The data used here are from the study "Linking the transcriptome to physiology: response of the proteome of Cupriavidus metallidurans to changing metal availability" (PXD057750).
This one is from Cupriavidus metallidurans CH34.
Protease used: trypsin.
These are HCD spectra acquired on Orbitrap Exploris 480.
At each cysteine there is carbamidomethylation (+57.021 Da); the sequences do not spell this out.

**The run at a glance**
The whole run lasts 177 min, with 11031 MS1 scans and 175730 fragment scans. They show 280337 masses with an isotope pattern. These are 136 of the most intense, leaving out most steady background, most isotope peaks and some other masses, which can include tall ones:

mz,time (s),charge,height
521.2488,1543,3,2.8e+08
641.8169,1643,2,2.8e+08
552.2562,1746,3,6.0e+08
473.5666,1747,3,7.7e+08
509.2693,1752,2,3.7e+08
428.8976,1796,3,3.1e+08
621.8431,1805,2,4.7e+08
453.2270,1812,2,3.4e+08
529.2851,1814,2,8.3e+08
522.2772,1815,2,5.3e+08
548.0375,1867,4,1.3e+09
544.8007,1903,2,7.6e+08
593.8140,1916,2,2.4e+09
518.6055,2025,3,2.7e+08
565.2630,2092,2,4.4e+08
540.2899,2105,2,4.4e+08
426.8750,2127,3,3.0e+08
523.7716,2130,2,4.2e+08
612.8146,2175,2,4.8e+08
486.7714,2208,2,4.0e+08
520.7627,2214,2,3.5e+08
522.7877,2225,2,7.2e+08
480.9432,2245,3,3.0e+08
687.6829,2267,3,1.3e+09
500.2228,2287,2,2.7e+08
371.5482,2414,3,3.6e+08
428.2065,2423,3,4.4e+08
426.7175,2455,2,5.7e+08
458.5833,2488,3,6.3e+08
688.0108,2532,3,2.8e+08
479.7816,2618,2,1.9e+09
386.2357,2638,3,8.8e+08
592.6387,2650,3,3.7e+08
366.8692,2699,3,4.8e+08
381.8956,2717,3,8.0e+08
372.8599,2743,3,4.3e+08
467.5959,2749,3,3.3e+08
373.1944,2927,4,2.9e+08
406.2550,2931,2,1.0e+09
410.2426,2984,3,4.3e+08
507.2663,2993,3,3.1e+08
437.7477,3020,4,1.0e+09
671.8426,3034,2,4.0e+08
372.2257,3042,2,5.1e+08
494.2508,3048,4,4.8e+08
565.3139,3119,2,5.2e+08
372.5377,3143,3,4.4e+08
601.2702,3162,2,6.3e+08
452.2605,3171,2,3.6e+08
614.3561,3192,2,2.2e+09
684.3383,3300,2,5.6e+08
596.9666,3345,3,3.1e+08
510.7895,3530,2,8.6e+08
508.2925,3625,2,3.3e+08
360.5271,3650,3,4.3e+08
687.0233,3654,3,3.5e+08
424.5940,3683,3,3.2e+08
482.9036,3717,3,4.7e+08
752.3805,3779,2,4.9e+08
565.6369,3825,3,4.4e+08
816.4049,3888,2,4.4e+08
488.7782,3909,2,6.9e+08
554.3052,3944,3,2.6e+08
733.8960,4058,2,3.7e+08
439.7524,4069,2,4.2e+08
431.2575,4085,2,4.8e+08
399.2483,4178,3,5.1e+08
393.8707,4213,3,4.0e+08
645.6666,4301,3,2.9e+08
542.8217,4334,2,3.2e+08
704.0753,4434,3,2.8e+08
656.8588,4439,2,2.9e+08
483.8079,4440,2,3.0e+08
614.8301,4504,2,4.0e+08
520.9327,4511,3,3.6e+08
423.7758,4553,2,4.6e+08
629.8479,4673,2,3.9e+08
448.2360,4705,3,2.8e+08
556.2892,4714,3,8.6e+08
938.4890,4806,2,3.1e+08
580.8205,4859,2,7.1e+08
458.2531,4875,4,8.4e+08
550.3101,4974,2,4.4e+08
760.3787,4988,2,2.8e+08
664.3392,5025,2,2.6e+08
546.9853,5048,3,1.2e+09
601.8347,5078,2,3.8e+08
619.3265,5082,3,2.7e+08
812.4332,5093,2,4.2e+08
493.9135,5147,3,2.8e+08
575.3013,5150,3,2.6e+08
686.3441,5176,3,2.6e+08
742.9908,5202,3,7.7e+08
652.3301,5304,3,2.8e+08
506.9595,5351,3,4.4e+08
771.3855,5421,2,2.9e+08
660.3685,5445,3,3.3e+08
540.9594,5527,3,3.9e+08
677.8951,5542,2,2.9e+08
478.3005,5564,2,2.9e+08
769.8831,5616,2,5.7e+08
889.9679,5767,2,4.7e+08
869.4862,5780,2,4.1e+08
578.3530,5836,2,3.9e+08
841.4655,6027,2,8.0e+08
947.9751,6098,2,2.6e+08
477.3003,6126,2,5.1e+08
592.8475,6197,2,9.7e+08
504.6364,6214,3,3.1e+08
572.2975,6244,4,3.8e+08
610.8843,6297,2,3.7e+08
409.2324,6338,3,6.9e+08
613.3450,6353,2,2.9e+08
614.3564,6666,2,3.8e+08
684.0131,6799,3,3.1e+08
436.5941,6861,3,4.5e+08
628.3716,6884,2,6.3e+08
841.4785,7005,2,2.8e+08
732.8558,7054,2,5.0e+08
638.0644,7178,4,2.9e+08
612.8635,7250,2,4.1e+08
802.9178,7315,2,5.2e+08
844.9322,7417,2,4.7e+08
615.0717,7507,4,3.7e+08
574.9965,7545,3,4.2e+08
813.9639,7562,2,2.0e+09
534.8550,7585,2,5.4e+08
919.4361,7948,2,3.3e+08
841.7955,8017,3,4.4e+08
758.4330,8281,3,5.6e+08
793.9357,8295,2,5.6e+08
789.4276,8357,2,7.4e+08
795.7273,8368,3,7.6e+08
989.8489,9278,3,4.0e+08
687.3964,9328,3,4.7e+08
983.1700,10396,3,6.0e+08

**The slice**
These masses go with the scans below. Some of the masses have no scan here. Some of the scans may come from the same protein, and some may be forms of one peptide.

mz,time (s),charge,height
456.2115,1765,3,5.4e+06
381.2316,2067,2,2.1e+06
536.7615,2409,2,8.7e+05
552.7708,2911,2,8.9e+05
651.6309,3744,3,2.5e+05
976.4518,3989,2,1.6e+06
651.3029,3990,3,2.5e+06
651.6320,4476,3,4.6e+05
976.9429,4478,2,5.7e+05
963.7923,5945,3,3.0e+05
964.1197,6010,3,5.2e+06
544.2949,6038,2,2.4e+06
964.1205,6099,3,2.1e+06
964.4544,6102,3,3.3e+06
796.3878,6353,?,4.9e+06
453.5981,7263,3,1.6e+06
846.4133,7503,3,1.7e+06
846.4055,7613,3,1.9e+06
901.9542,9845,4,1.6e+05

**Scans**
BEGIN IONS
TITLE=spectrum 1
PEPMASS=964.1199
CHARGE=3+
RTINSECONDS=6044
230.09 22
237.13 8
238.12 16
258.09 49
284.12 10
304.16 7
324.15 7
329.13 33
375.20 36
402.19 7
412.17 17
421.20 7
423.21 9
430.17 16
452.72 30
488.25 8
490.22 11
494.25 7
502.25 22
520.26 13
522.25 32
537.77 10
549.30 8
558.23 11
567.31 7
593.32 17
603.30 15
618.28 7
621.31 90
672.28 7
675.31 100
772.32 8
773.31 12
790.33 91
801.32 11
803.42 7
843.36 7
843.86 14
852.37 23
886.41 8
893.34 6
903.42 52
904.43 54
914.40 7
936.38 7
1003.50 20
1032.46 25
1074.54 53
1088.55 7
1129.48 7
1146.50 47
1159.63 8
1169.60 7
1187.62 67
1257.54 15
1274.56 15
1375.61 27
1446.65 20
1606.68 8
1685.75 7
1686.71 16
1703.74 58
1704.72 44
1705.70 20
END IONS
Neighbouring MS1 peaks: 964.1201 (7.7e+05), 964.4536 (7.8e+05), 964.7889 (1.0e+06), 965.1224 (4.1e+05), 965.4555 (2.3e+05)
Fragment matches:
| m/z | ion |
|---|---|
| 230.09 | int PC-CO |
| 237.13 | int HV |
| 258.09 | int PC |
| 284.12 | int PAD |
| 304.16 | y2+ |
| 324.15 | int WH |
| 329.13 | int PCA |
| 375.20 | y3+ |
| 421.20 | int PWH |
| 423.21 | int WHV |
| 430.17 | int PCAT |
| 452.72 | b8++ |
| 490.22 | y4+ |
| 494.25 | a4+ |
| 502.25 | b9++ |
| 520.26 | int PWHV |
| 522.25 | b4+ |
| 537.77 | b10++ |
| 558.23 | int PCATQ |
| 567.31 | int PADVAL |
| 593.32 | a5+ |
| 603.30 | b5-H2O+ |
| 618.28 | y5+ |
| 621.31 | b5+ |
| 672.28 | int PCATQN |
| 675.31 | y6+ |
| 772.32 | y7-H2O+ |
| 773.31 | y7-NH3+ |
| 790.33 | y7+ |
| 843.36 | y15-H2O++ |
| 843.86 | y15-NH3++ |
| 852.37 | y15++ |
| 903.42 | y8+ |
| 904.43 | b8+ |
| 1003.50 | b9+ |
| 1032.46 | y9+ |
| 1074.54 | b10+ |
| 1129.48 | y10-NH3+ |
| 1146.50 | y10+ |
| 1159.63 | a11+ |
| 1169.60 | b11-H2O+ |
| 1187.62 | b11+ |
| 1257.54 | y11-NH3+ |
| 1274.56 | y11+ |
| 1375.61 | y12+ |
| 1446.65 | y13+ |
| 1606.68 | y14+ |
| 1686.71 | y15-NH3+ |
| 1703.74 | y15+ |
Hits:
- TPWHVPADVALPCATQNELN[Deamidated]GQDAER | very strong, 99%
Source protein: Glutamate dehydrogenase (gdhA, Q1LD03)

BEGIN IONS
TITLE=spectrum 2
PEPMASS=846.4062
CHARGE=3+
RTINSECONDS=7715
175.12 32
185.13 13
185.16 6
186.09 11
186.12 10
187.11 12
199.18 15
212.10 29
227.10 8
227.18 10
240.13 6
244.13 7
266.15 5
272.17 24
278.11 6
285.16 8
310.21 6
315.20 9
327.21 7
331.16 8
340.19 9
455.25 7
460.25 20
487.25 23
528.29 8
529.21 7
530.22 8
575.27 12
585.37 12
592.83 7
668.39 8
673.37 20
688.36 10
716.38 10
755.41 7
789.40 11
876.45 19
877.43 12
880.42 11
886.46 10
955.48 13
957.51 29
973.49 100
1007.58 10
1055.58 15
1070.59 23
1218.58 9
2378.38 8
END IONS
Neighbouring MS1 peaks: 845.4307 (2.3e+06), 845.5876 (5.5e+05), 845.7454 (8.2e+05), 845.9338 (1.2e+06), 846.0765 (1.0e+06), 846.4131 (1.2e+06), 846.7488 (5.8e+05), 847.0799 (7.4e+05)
Fragment matches:
| m/z | ion |
|---|---|
| 175.12 | y1+ |
| 186.09 | int AN |
| 199.18 | a2+ |
| 227.18 | b2+ |
| 460.25 | y4+ |
| 487.25 | y9++ |
| 575.27 | y5+ |
| 688.36 | y6+ |
| 789.40 | y7+ |
| 876.45 | y8+ |
| 955.48 | y9-H2O+ |
| 973.49 | y9+ |
| 1218.58 | y11+ |
Hits:
- LLSN[Deamidated]GVFCVAEGANMPSTLDAVDR | strong, 85%
Source protein: Glutamate dehydrogenase (gdhA, Q1LD03)

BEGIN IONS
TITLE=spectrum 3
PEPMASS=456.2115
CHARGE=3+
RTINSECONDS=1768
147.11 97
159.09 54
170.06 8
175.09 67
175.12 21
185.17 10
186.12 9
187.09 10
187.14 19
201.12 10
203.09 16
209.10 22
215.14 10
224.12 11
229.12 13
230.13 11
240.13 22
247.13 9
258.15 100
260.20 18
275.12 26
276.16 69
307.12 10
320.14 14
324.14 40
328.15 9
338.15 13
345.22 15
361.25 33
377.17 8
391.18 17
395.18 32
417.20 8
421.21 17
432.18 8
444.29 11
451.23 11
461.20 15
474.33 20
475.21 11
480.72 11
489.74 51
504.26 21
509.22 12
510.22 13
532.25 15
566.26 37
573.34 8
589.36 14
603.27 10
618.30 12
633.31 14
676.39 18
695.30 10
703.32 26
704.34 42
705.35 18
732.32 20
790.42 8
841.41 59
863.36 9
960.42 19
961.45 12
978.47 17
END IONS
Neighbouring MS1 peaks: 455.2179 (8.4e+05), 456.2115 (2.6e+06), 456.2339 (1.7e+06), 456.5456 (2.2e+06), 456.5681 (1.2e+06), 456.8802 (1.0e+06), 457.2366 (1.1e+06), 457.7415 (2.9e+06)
Fragment matches:
| m/z | ion |
|---|---|
| 147.11 | y1+ |
| 159.09 | Imm-W |
| 175.09 | a2+ |
| 187.09 | y3-H2O++ |
| 201.12 | int ID-CO |
| 203.09 | b2+ |
| 209.10 | int HA |
| 229.12 | int ID |
| 247.13 | int HH-CO |
| 258.15 | y2-H2O+ |
| 275.12 | int HH |
| 276.16 | y2+ |
| 320.14 | int HAE-H2O |
| 324.14 | int WH |
| 338.15 | int HAE |
| 391.18 | y3+ |
| 395.18 | int AWH |
| 421.21 | y7++ |
| 432.18 | b7++ |
| 451.23 | int HAEI |
| 461.20 | int WHH |
| 475.21 | int HHAE |
| 480.72 | y8-H2O++ |
| 489.74 | y8++ |
| 504.26 | y4+ |
| 532.25 | int AWHH |
| 618.30 | y10++ |
| 633.31 | y5+ |
| 841.41 | y7+ |
| 863.36 | b7+ |
| 961.45 | y8-NH3+ |
| 978.47 | y8+ |
Hits:
- MAWHHAEIDEK | very strong, 99%
Source protein: Glutamate dehydrogenase (gdhA, Q1LD03)
Apparently also in the isolation window: KGCYPGQEVVAR [z=3] - y1+ 175.12, b2+ 186.12, y3+ 345.22, y4+ 444.29, b4+ 509.22, y5+ 573.34

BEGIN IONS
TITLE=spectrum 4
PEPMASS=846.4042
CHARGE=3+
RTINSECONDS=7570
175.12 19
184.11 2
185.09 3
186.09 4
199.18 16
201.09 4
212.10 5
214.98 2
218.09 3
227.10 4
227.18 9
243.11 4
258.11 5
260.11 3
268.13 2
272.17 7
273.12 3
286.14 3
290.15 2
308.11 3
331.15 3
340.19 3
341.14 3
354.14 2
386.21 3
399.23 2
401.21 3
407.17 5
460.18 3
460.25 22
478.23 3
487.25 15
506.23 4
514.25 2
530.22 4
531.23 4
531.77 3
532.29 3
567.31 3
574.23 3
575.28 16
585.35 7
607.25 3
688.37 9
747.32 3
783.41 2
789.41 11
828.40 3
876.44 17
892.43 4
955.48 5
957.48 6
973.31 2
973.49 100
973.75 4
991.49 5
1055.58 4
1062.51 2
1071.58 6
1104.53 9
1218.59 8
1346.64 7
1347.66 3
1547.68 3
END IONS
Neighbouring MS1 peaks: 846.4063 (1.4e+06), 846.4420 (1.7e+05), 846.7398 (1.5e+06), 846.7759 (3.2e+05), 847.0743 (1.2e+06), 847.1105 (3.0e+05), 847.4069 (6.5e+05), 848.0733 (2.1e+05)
The same precursor as scan 2, but 2 min earlier. Recurring here: that scan's y4+, y5+, y6+, y7+, y8+, y9+, y9++ and y11+.
Fragment matches:
| m/z | ion |
|---|---|
| 175.12 | y1+ |
| 185.09 | int PS |
| 186.09 | int AN |
| 199.18 | a2+ |
| 201.09 | int AE |
| 227.18 | b2+ |
| 243.11 | int GAN |
| 258.11 | int AEG |
| 260.11 | int CV |
| 268.13 | int PST-H2O |
| 273.12 | y2-NH3+ |
| 286.14 | int PST |
| 290.15 | y2+ |
| 308.11 | int FC |
| 386.21 | y7-H2O++ |
| 407.17 | int VFC |
| 460.25 | y4+ |
| 487.25 | y9++ |
| 514.25 | int PSTLD |
| 567.31 | b6-H2O+ |
| 575.28 | y5+ |
| 688.37 | y6+ |
| 789.41 | y7+ |
| 876.44 | y8+ |
| 892.43 | b8+ |
| 955.48 | y9-H2O+ |
| 973.49 | y9+ |
| 991.49 | b9+ |
| 1062.51 | b10+ |
| 1104.53 | y10+ |
| 1218.59 | y11+ |
| 1346.64 | y13+ |
| 1547.68 | b15-NH3+ |
Hits:
- LLSN[Deamidated]GVFCVAEGANMPSTLDAVDR | strong, 95%
Source protein: Glutamate dehydrogenase (gdhA, Q1LD03)

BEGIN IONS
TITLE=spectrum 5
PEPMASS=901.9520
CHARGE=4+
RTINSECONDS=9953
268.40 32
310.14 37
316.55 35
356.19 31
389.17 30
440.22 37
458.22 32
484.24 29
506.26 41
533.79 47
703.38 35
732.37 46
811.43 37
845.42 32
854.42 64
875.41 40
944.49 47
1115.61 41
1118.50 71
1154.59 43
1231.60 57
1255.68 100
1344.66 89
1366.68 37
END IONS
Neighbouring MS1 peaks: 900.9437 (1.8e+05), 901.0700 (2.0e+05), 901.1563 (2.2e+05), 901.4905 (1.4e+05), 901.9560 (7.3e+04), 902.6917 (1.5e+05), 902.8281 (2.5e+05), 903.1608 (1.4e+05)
Fragment matches: none made
Hits: none found

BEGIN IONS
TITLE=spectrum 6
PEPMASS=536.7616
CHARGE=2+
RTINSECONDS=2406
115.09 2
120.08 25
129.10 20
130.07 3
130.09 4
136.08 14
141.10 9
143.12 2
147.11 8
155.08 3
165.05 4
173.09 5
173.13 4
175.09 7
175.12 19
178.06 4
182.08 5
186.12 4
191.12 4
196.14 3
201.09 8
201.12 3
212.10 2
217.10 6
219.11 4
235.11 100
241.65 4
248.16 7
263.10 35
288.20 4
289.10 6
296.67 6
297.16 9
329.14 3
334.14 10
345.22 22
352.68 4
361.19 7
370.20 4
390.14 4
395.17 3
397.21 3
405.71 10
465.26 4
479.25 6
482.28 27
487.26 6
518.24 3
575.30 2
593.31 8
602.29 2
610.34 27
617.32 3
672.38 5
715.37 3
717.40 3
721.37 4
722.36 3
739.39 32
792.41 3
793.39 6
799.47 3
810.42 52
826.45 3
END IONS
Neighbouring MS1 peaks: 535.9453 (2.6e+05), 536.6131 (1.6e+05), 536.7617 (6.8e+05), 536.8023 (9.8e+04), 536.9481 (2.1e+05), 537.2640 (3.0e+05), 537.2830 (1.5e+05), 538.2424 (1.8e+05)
Fragment matches:
| m/z | ion |
|---|---|
| 120.08 | Imm-F |
| 173.09 | int AE-CO |
| 175.12 | y1+ |
| 191.12 | int FA-CO |
| 201.09 | int AE |
| 219.11 | int FA |
| 235.11 | a2+ |
| 241.65 | y4++ |
| 263.10 | b2+ |
| 288.20 | y2+ |
| 297.16 | y5-NH3++ |
| 329.14 | int AEQ |
| 334.14 | b3+ |
| 345.22 | y3+ |
| 361.19 | y6-H2O++ |
| 370.20 | y6++ |
| 395.17 | int EQH |
| 405.71 | y7++ |
| 465.26 | y4-NH3+ |
| 479.25 | y8++ |
| 482.28 | y4+ |
| 593.31 | y5-NH3+ |
| 610.34 | y5+ |
| 721.37 | y6-H2O+ |
| 722.36 | y6-NH3+ |
| 739.39 | y6+ |
| 792.41 | y7-H2O+ |
| 793.39 | y7-NH3+ |
| 810.42 | y7+ |
Hits:
- DFAEQHGLR | very strong, 99%
Source protein: Glutamate dehydrogenase (gdhA, Q1LD03)

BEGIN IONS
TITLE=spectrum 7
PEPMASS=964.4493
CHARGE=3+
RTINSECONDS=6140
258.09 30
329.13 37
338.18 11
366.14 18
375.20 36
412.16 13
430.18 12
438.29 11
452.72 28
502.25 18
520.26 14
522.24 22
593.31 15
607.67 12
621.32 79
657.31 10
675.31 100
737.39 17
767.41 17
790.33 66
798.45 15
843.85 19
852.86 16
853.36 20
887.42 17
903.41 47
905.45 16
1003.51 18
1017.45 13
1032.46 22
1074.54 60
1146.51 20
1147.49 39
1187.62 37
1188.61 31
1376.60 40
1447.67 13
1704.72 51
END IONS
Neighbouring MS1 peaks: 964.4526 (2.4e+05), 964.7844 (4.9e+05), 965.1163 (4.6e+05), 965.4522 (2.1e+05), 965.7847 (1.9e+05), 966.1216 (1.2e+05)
Fragment matches:
| m/z | ion |
|---|---|
| 258.09 | int PC |
| 329.13 | int PCA |
| 375.20 | y3+ |
| 430.18 | int PCAT |
| 452.72 | b8++ |
| 502.25 | b9++ |
| 520.26 | int PWHV |
| 522.24 | b4+ |
| 621.32 | b5+ |
| 675.31 | y6+ |
| 790.33 | y7+ |
| 843.85 | y15-NH3++ |
| 903.41 | y8+ |
| 1003.51 | b9+ |
| 1032.46 | y9+ |
| 1074.54 | b10+ |
| 1146.51 | y10+ |
| 1187.62 | b11+ |
Hits:
- TPWHVPADVALPCATQNELN[Deamidated]GQDAER via the M+1 peak | strong, 90%
Source protein: Glutamate dehydrogenase (gdhA, Q1LD03)

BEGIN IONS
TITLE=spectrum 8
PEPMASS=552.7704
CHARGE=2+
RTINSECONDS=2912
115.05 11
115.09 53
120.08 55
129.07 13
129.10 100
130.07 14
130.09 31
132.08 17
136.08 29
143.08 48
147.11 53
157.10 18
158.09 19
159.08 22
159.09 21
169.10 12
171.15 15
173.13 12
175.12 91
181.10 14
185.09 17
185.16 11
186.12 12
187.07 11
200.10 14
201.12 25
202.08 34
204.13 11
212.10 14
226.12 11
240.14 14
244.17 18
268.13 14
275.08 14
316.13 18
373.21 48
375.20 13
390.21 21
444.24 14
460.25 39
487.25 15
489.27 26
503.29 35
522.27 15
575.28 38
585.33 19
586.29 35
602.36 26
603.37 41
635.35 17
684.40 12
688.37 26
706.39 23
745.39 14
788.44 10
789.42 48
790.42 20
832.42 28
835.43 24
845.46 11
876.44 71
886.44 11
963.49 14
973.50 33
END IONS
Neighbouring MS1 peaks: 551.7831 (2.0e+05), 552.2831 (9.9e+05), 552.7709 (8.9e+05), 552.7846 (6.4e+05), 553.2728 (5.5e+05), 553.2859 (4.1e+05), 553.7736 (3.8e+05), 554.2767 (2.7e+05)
Against scan 4, the neutral mass is about 1432.66 Da lighter. The peaks in common include scan 4's y1+, y4+, y5+, y6+, y7+, y8+, y9+ and y9++.
Fragment matches:
| m/z | ion |
|---|---|
| 158.09 | y1-NH3+ |
| 175.12 | y1+ |
| 316.13 | b3+ |
| 460.25 | y4+ |
| 487.25 | y9++ |
| 575.28 | y5+ |
| 688.37 | y6+ |
| 789.42 | y7+ |
| 876.44 | y8+ |
| 973.50 | y9+ |
Hits:
- MPSTLDAVDR | very strong, 99%
Source protein: Glutamate dehydrogenase (gdhA, Q1LD03)

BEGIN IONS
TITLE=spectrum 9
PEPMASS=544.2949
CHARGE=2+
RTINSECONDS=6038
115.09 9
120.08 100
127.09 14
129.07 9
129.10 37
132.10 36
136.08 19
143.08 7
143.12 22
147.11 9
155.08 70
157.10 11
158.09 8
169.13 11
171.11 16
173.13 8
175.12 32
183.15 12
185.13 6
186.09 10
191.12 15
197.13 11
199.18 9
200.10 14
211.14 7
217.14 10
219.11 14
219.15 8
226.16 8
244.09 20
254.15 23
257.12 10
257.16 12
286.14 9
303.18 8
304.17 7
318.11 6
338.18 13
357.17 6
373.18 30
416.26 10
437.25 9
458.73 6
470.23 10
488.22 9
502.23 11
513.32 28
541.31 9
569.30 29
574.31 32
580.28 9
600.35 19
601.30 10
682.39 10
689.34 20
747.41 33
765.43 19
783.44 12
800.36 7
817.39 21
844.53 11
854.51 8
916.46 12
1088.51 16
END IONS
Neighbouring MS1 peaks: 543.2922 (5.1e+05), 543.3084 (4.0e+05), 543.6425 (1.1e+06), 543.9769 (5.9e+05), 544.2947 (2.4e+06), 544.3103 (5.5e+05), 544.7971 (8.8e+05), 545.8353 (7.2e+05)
Fragment matches:
| m/z | ion |
|---|---|
| 132.10 | y1+ |
| 143.12 | a2+ |
| 171.11 | b2+ |
| 286.14 | b3+ |
| 357.17 | b4+ |
| 488.22 | b5+ |
| 601.30 | b6+ |
Hits:
- VADAMLAQGVI | strong, 85%
Source protein: Glutamate dehydrogenase (gdhA, Q1LD03)

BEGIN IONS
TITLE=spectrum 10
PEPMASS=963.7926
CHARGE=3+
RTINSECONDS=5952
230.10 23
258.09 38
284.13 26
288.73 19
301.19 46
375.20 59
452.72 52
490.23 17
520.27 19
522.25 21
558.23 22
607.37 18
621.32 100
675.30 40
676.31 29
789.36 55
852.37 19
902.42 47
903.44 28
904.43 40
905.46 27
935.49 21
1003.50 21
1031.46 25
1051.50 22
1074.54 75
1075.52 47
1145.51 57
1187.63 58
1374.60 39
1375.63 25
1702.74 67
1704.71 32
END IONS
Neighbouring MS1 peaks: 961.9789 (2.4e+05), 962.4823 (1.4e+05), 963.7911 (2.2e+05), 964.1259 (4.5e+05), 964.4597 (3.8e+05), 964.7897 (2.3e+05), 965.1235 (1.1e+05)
Against scan 1, this peptide measures about 0.98 Da lighter. The peaks in common include that scan's b8+, b8++, b9+, b10+, b11+, y3+, y4+ and y6+. Moved by the same mass: that scan's y7+ to 789.36, y8+ to 902.42, y9+ to 1031.46, y10+ to 1145.51, y12+ to 1374.60.
Fragment matches:
| m/z | ion |
|---|---|
| 230.10 | int PC-CO |
| 258.09 | int PC |
| 284.13 | int PAD |
| 375.20 | y3+ |
| 452.72 | b8++ |
| 490.23 | y4+ |
| 520.27 | int PWHV |
| 522.25 | b4+ |
| 558.23 | int PCATQ |
| 621.32 | b5+ |
| 675.30 | y6+ |
| 789.36 | y7+ |
| 902.42 | y8+ |
| 904.43 | b8+ |
| 1003.50 | b9+ |
| 1031.46 | y9+ |
| 1074.54 | b10+ |
| 1145.51 | y10+ |
| 1187.63 | b11+ |
| 1374.60 | y12+ |
| 1702.74 | y15+ |
Hits:
- TPWHVPADVALPCATQNELNGQDAER | very strong, 99%
Source protein: Glutamate dehydrogenase (gdhA, Q1LD03)

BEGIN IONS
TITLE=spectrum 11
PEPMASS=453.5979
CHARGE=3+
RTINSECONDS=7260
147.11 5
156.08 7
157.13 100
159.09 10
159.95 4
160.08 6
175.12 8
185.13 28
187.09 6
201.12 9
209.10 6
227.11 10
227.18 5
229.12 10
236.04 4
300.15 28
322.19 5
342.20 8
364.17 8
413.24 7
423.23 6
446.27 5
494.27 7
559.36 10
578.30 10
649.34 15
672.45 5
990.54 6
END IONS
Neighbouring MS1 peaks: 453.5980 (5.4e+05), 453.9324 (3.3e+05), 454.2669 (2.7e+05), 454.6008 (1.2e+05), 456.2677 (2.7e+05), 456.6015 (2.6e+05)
Fragment matches: none made
Hits: not identified

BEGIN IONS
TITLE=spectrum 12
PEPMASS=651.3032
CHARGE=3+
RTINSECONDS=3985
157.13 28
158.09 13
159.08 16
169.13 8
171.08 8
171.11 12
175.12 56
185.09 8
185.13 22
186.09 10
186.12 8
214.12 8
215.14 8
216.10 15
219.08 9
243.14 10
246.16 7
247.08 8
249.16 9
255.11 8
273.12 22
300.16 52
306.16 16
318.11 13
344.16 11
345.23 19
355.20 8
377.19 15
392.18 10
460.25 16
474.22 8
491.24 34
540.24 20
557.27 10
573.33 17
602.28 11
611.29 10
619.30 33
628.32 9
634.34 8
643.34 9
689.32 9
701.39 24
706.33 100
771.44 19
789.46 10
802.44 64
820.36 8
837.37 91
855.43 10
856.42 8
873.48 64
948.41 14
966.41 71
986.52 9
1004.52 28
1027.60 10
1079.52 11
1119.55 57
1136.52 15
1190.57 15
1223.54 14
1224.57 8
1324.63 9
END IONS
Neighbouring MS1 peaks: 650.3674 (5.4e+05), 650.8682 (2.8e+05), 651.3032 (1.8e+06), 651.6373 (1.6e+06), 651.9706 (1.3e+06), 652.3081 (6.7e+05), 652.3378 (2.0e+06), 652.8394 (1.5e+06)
Fragment matches:
| m/z | ion |
|---|---|
| 158.09 | y1-NH3+ |
| 159.08 | b2+ |
| 171.11 | int VA |
| 175.12 | y1+ |
| 186.09 | int NA |
| 214.12 | int GGV |
| 215.14 | int LE-CO |
| 216.10 | int SQ |
| 219.08 | int MS |
| 243.14 | int LE |
| 255.11 | b3-H2O+ |
| 273.12 | b3+ |
| 300.16 | int GLE |
| 306.16 | y2+ |
| 344.16 | b4+ |
| 377.19 | y3+ |
| 491.24 | y4+ |
| 540.24 | y9++ |
| 557.27 | b7+ |
| 602.28 | y5-NH3+ |
| 611.29 | b8-NH3+ |
| 619.30 | y5+ |
| 706.33 | y6+ |
| 837.37 | y7+ |
| 948.41 | y8-H2O+ |
| 966.41 | y8+ |
| 1136.52 | y10+ |
| 1223.54 | y11+ |
Hits:
- ASNAGGVATSGLEMSQNAMR | very strong, 99%
Source protein: Glutamate dehydrogenase (gdhA, Q1LD03)

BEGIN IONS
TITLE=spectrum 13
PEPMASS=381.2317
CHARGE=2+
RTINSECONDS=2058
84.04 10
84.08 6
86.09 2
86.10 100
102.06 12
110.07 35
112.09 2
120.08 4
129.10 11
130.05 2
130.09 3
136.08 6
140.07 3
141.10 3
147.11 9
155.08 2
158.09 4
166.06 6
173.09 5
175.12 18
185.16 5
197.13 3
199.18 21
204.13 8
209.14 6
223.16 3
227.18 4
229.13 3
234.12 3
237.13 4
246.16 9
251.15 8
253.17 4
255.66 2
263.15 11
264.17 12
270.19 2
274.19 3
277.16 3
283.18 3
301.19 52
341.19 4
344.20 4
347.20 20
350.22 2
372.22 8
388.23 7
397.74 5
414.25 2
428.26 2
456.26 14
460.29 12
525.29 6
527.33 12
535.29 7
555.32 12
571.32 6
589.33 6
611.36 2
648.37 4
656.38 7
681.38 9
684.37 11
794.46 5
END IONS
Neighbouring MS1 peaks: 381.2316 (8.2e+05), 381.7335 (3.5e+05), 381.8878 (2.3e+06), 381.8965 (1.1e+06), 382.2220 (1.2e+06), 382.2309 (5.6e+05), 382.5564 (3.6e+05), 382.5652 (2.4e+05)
Fragment matches:
| m/z | ion |
|---|---|
| 84.08 | Imm-K-NH3 |
| 86.10 | Imm-L/I |
| 129.10 | y1-H2O+ |
| 130.09 | y1-NH3+ |
| 136.08 | Imm-Y |
| 147.11 | y1+ |
| 199.18 | a2+ |
| 204.13 | y2+ |
| 227.18 | b2+ |
| 283.18 | y3-H2O+ |
| 301.19 | y3+ |
| 372.22 | y4+ |
| 535.29 | y5+ |
| 648.37 | y6+ |
Hits:
- ILYAPGK | very strong, 99%
Source protein: Glutamate dehydrogenase (gdhA, Q1LD03)
Apparently also in the isolation window: LREGVELTAR [z=3] - y1+ 175.12, y2+ 246.16, y3+ 347.20, b4+ 456.26, y4+ 460.29, b5+ 555.32, y5+ 589.33, b6+ 684.37

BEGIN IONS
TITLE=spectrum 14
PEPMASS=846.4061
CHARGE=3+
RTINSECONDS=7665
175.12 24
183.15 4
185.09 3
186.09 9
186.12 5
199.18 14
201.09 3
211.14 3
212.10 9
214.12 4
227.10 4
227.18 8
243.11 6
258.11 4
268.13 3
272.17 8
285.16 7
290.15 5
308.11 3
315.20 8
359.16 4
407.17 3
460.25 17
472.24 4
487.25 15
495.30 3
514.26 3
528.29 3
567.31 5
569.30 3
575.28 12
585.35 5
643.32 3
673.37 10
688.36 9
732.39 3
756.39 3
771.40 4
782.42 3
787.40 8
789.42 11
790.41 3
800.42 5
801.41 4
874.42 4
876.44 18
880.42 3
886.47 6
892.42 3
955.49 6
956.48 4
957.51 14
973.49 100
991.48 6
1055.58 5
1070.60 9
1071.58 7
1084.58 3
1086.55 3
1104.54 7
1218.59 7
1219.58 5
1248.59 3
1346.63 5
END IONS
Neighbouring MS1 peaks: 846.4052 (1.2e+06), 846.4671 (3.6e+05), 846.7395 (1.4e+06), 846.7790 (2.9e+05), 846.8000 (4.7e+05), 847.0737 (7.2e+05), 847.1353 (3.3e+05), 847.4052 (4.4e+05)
The same precursor as scan 2. Shared peaks include that scan's y4+, y5+, y6+, y7+, y8+, y9+, y9++ and y11+.
Fragment matches:
| m/z | ion |
|---|---|
| 175.12 | y1+ |
| 185.09 | int PS |
| 186.09 | int AN |
| 199.18 | a2+ |
| 201.09 | int AE |
| 227.18 | b2+ |
| 243.11 | int GAN |
| 258.11 | int AEG |
| 290.15 | y2+ |
| 308.11 | int FC |
| 407.17 | int VFC |
| 460.25 | y4+ |
| 487.25 | y9++ |
| 567.31 | b6-H2O+ |
| 575.28 | y5+ |
| 688.36 | y6+ |
| 732.39 | b7+ |
| 771.40 | y7-H2O+ |
| 789.42 | y7+ |
| 874.42 | b8-H2O+ |
| 876.44 | y8+ |
| 892.42 | b8+ |
| 955.49 | y9-H2O+ |
| 973.49 | y9+ |
| 991.48 | b9+ |
| 1104.54 | y10+ |
| 1218.59 | y11+ |
| 1248.59 | b12+ |
| 1346.63 | y13+ |
Hits:
- LLSN[Deamidated]GVFCVAEGANMPSTLDAVDR | strong, 95%
Source protein: Glutamate dehydrogenase (gdhA, Q1LD03)

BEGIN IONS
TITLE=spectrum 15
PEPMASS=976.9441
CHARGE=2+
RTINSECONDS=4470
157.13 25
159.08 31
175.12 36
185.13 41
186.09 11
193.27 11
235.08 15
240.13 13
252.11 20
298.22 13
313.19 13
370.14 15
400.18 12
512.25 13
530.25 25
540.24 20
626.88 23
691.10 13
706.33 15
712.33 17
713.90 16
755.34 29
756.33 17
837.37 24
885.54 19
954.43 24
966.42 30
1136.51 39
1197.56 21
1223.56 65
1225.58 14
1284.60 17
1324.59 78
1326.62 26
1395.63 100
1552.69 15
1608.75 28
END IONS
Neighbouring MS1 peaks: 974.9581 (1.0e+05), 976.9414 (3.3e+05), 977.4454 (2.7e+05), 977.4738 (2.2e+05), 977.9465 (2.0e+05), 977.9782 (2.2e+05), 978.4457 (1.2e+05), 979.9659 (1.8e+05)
Compared with scan 12, this peptide measures about 0.99 Da heavier. Recurring here: scan 12's b2+, y1+, y6+, y7+, y8+, y10+ and y11+.
Fragment matches:
| m/z | ion |
|---|---|
| 159.08 | b2+ |
| 175.12 | y1+ |
| 186.09 | int NA |
| 540.24 | b7-H2O+ |
| 706.33 | y6+ |
| 712.33 | b9-H2O+ |
| 837.37 | y7+ |
| 966.42 | y8+ |
| 1136.51 | y10+ |
| 1223.56 | y11+ |
| 1324.59 | y12+ |
| 1395.63 | y13+ |
| 1608.75 | y16+ |
Hits:
- ASN[Deamidated]AGGVATSGLEMSQNAMR | strong, 90%
Source protein: Glutamate dehydrogenase (gdhA, Q1LD03)

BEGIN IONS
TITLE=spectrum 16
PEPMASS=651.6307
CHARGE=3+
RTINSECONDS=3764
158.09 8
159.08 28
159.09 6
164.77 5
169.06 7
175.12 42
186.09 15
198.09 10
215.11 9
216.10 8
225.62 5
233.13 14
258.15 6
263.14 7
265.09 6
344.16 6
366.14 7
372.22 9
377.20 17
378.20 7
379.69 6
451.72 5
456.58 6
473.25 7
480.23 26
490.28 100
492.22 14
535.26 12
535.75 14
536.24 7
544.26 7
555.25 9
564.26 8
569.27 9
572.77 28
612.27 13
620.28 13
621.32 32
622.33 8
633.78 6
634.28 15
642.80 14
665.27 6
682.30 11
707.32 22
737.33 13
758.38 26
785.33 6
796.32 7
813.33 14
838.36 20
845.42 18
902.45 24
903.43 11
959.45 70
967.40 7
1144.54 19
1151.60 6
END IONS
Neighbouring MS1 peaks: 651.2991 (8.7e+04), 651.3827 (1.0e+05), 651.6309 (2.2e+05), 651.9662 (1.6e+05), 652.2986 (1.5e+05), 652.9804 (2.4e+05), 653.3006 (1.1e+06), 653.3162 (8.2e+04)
Against scan 12, the neutral mass is about 0.98 Da heavier. Shared peaks include scan 12's b2+, b4+, y1+ and y3+. Moved by the same mass: that scan's y4+ to 492.22, y5+ to 620.28, y6+ to 707.32, y7+ to 838.36, y8+ to 967.40.
Fragment matches:
| m/z | ion |
|---|---|
| 158.09 | y1-NH3+ |
| 159.08 | b2+ |
| 175.12 | y1+ |
| 186.09 | int AGG |
| 258.15 | int SGL |
| 344.16 | b4+ |
| 377.20 | y3+ |
| 492.22 | y4+ |
| 620.28 | y5+ |
| 707.32 | y6+ |
| 838.36 | y7+ |
| 967.40 | y8+ |
Hits:
- ASNAGGVATSGLEMSQN[Deamidated]AMR | strong, 90%
Source protein: Glutamate dehydrogenase (gdhA, Q1LD03)

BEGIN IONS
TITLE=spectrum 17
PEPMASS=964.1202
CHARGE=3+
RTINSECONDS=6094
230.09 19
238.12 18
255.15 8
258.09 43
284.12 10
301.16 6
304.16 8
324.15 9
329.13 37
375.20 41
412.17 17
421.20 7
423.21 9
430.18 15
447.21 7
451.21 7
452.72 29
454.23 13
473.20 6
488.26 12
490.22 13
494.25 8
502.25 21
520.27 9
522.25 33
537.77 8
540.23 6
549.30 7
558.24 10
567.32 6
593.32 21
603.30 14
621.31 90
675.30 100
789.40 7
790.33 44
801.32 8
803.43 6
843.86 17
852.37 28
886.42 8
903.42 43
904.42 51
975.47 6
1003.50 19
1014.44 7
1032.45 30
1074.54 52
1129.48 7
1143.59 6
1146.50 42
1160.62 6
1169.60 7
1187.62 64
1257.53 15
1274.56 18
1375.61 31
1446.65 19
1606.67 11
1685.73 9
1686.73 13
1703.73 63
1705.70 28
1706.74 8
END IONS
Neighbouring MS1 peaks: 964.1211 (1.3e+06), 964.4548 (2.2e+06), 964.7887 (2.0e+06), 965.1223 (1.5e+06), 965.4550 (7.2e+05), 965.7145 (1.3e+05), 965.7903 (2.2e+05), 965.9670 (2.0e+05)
Same precursor as scan 1. The peaks in common include scan 1's y9+, y10+, y11+, y12+, y13+, y14+, y15+ and y15++.
Fragment matches:
| m/z | ion |
|---|---|
| 258.09 | int PC |
| 284.12 | int PAD |
| 304.16 | y2+ |
| 324.15 | int WH |
| 329.13 | int PCA |
| 375.20 | y3+ |
| 421.20 | int PWH |
| 423.21 | int WHV |
| 430.18 | int PCAT |
| 452.72 | b8++ |
| 454.23 | int PADVA |
| 473.20 | y4-NH3+ |
| 490.22 | y4+ |
| 494.25 | a4+ |
| 502.25 | b9++ |
| 520.27 | int PWHV |
| 522.25 | b4+ |
| 537.77 | b10++ |
| 558.24 | int PCATQ |
| 593.32 | a5+ |
| 603.30 | b5-H2O+ |
| 621.31 | b5+ |
| 675.30 | y6+ |
| 789.40 | b7+ |
| 790.33 | y7+ |
| 843.86 | y15-NH3++ |
| 852.37 | y15++ |
| 886.42 | b8-H2O+ |
| 903.42 | y8+ |
| 904.42 | b8+ |
| 1003.50 | b9+ |
| 1014.44 | y9-H2O+ |
| 1032.45 | y9+ |
| 1074.54 | b10+ |
| 1129.48 | y10-NH3+ |
| 1146.50 | y10+ |
| 1169.60 | b11-H2O+ |
| 1187.62 | b11+ |
| 1257.53 | y11-NH3+ |
| 1274.56 | y11+ |
| 1375.61 | y12+ |
| 1446.65 | y13+ |
| 1606.67 | y14+ |
| 1685.73 | y15-H2O+ |
| 1686.73 | y15-H2O+ 13C |
| 1703.73 | y15+ |
Hits:
- TPWHVPADVALPCATQNELN[Deamidated]GQDAER | very strong, 99%
Source protein: Glutamate dehydrogenase (gdhA, Q1LD03)

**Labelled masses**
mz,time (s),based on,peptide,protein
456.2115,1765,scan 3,MAWHHAEIDEK,gdhA
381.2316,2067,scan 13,ILYAPGK,gdhA
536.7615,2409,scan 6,DFAEQHGLR,gdhA
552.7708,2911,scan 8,MPSTLDAVDR,gdhA
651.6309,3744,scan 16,ASNAGGVATSGLEMSQN[Deamidated]AMR,gdhA
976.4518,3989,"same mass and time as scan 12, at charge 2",ASNAGGVATSGLEMSQNAMR,gdhA
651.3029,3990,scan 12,ASNAGGVATSGLEMSQNAMR,gdhA
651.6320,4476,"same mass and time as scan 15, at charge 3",ASN[Deamidated]AGGVATSGLEMSQNAMR,gdhA
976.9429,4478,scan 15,ASN[Deamidated]AGGVATSGLEMSQNAMR,gdhA
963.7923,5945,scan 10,TPWHVPADVALPCATQNELNGQDAER,gdhA
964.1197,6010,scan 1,TPWHVPADVALPCATQNELN[Deamidated]GQDAER,gdhA
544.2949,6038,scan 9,VADAMLAQGVI,gdhA
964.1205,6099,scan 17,TPWHVPADVALPCATQNELN[Deamidated]GQDAER,gdhA
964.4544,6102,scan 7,TPWHVPADVALPCATQNELN[Deamidated]GQDAER via the M+1 peak,gdhA
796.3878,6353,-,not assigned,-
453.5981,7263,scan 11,not assigned,-
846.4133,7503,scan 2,LLSN[Deamidated]GVFCVAEGANMPSTLDAVDR,gdhA
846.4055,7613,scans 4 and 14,LLSN[Deamidated]GVFCVAEGANMPSTLDAVDR,gdhA
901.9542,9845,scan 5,not assigned,-

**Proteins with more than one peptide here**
- Scans 1, 2, 3, 4, 6, 7, 8, 9, 10, 12, 13, 14, 15, 16 and 17: 8 peptides of Glutamate dehydrogenase (gdhA, Q1LD03). These scans cover residues 309-317, 323-372, 378-415 and 452-462 of its 462 residues.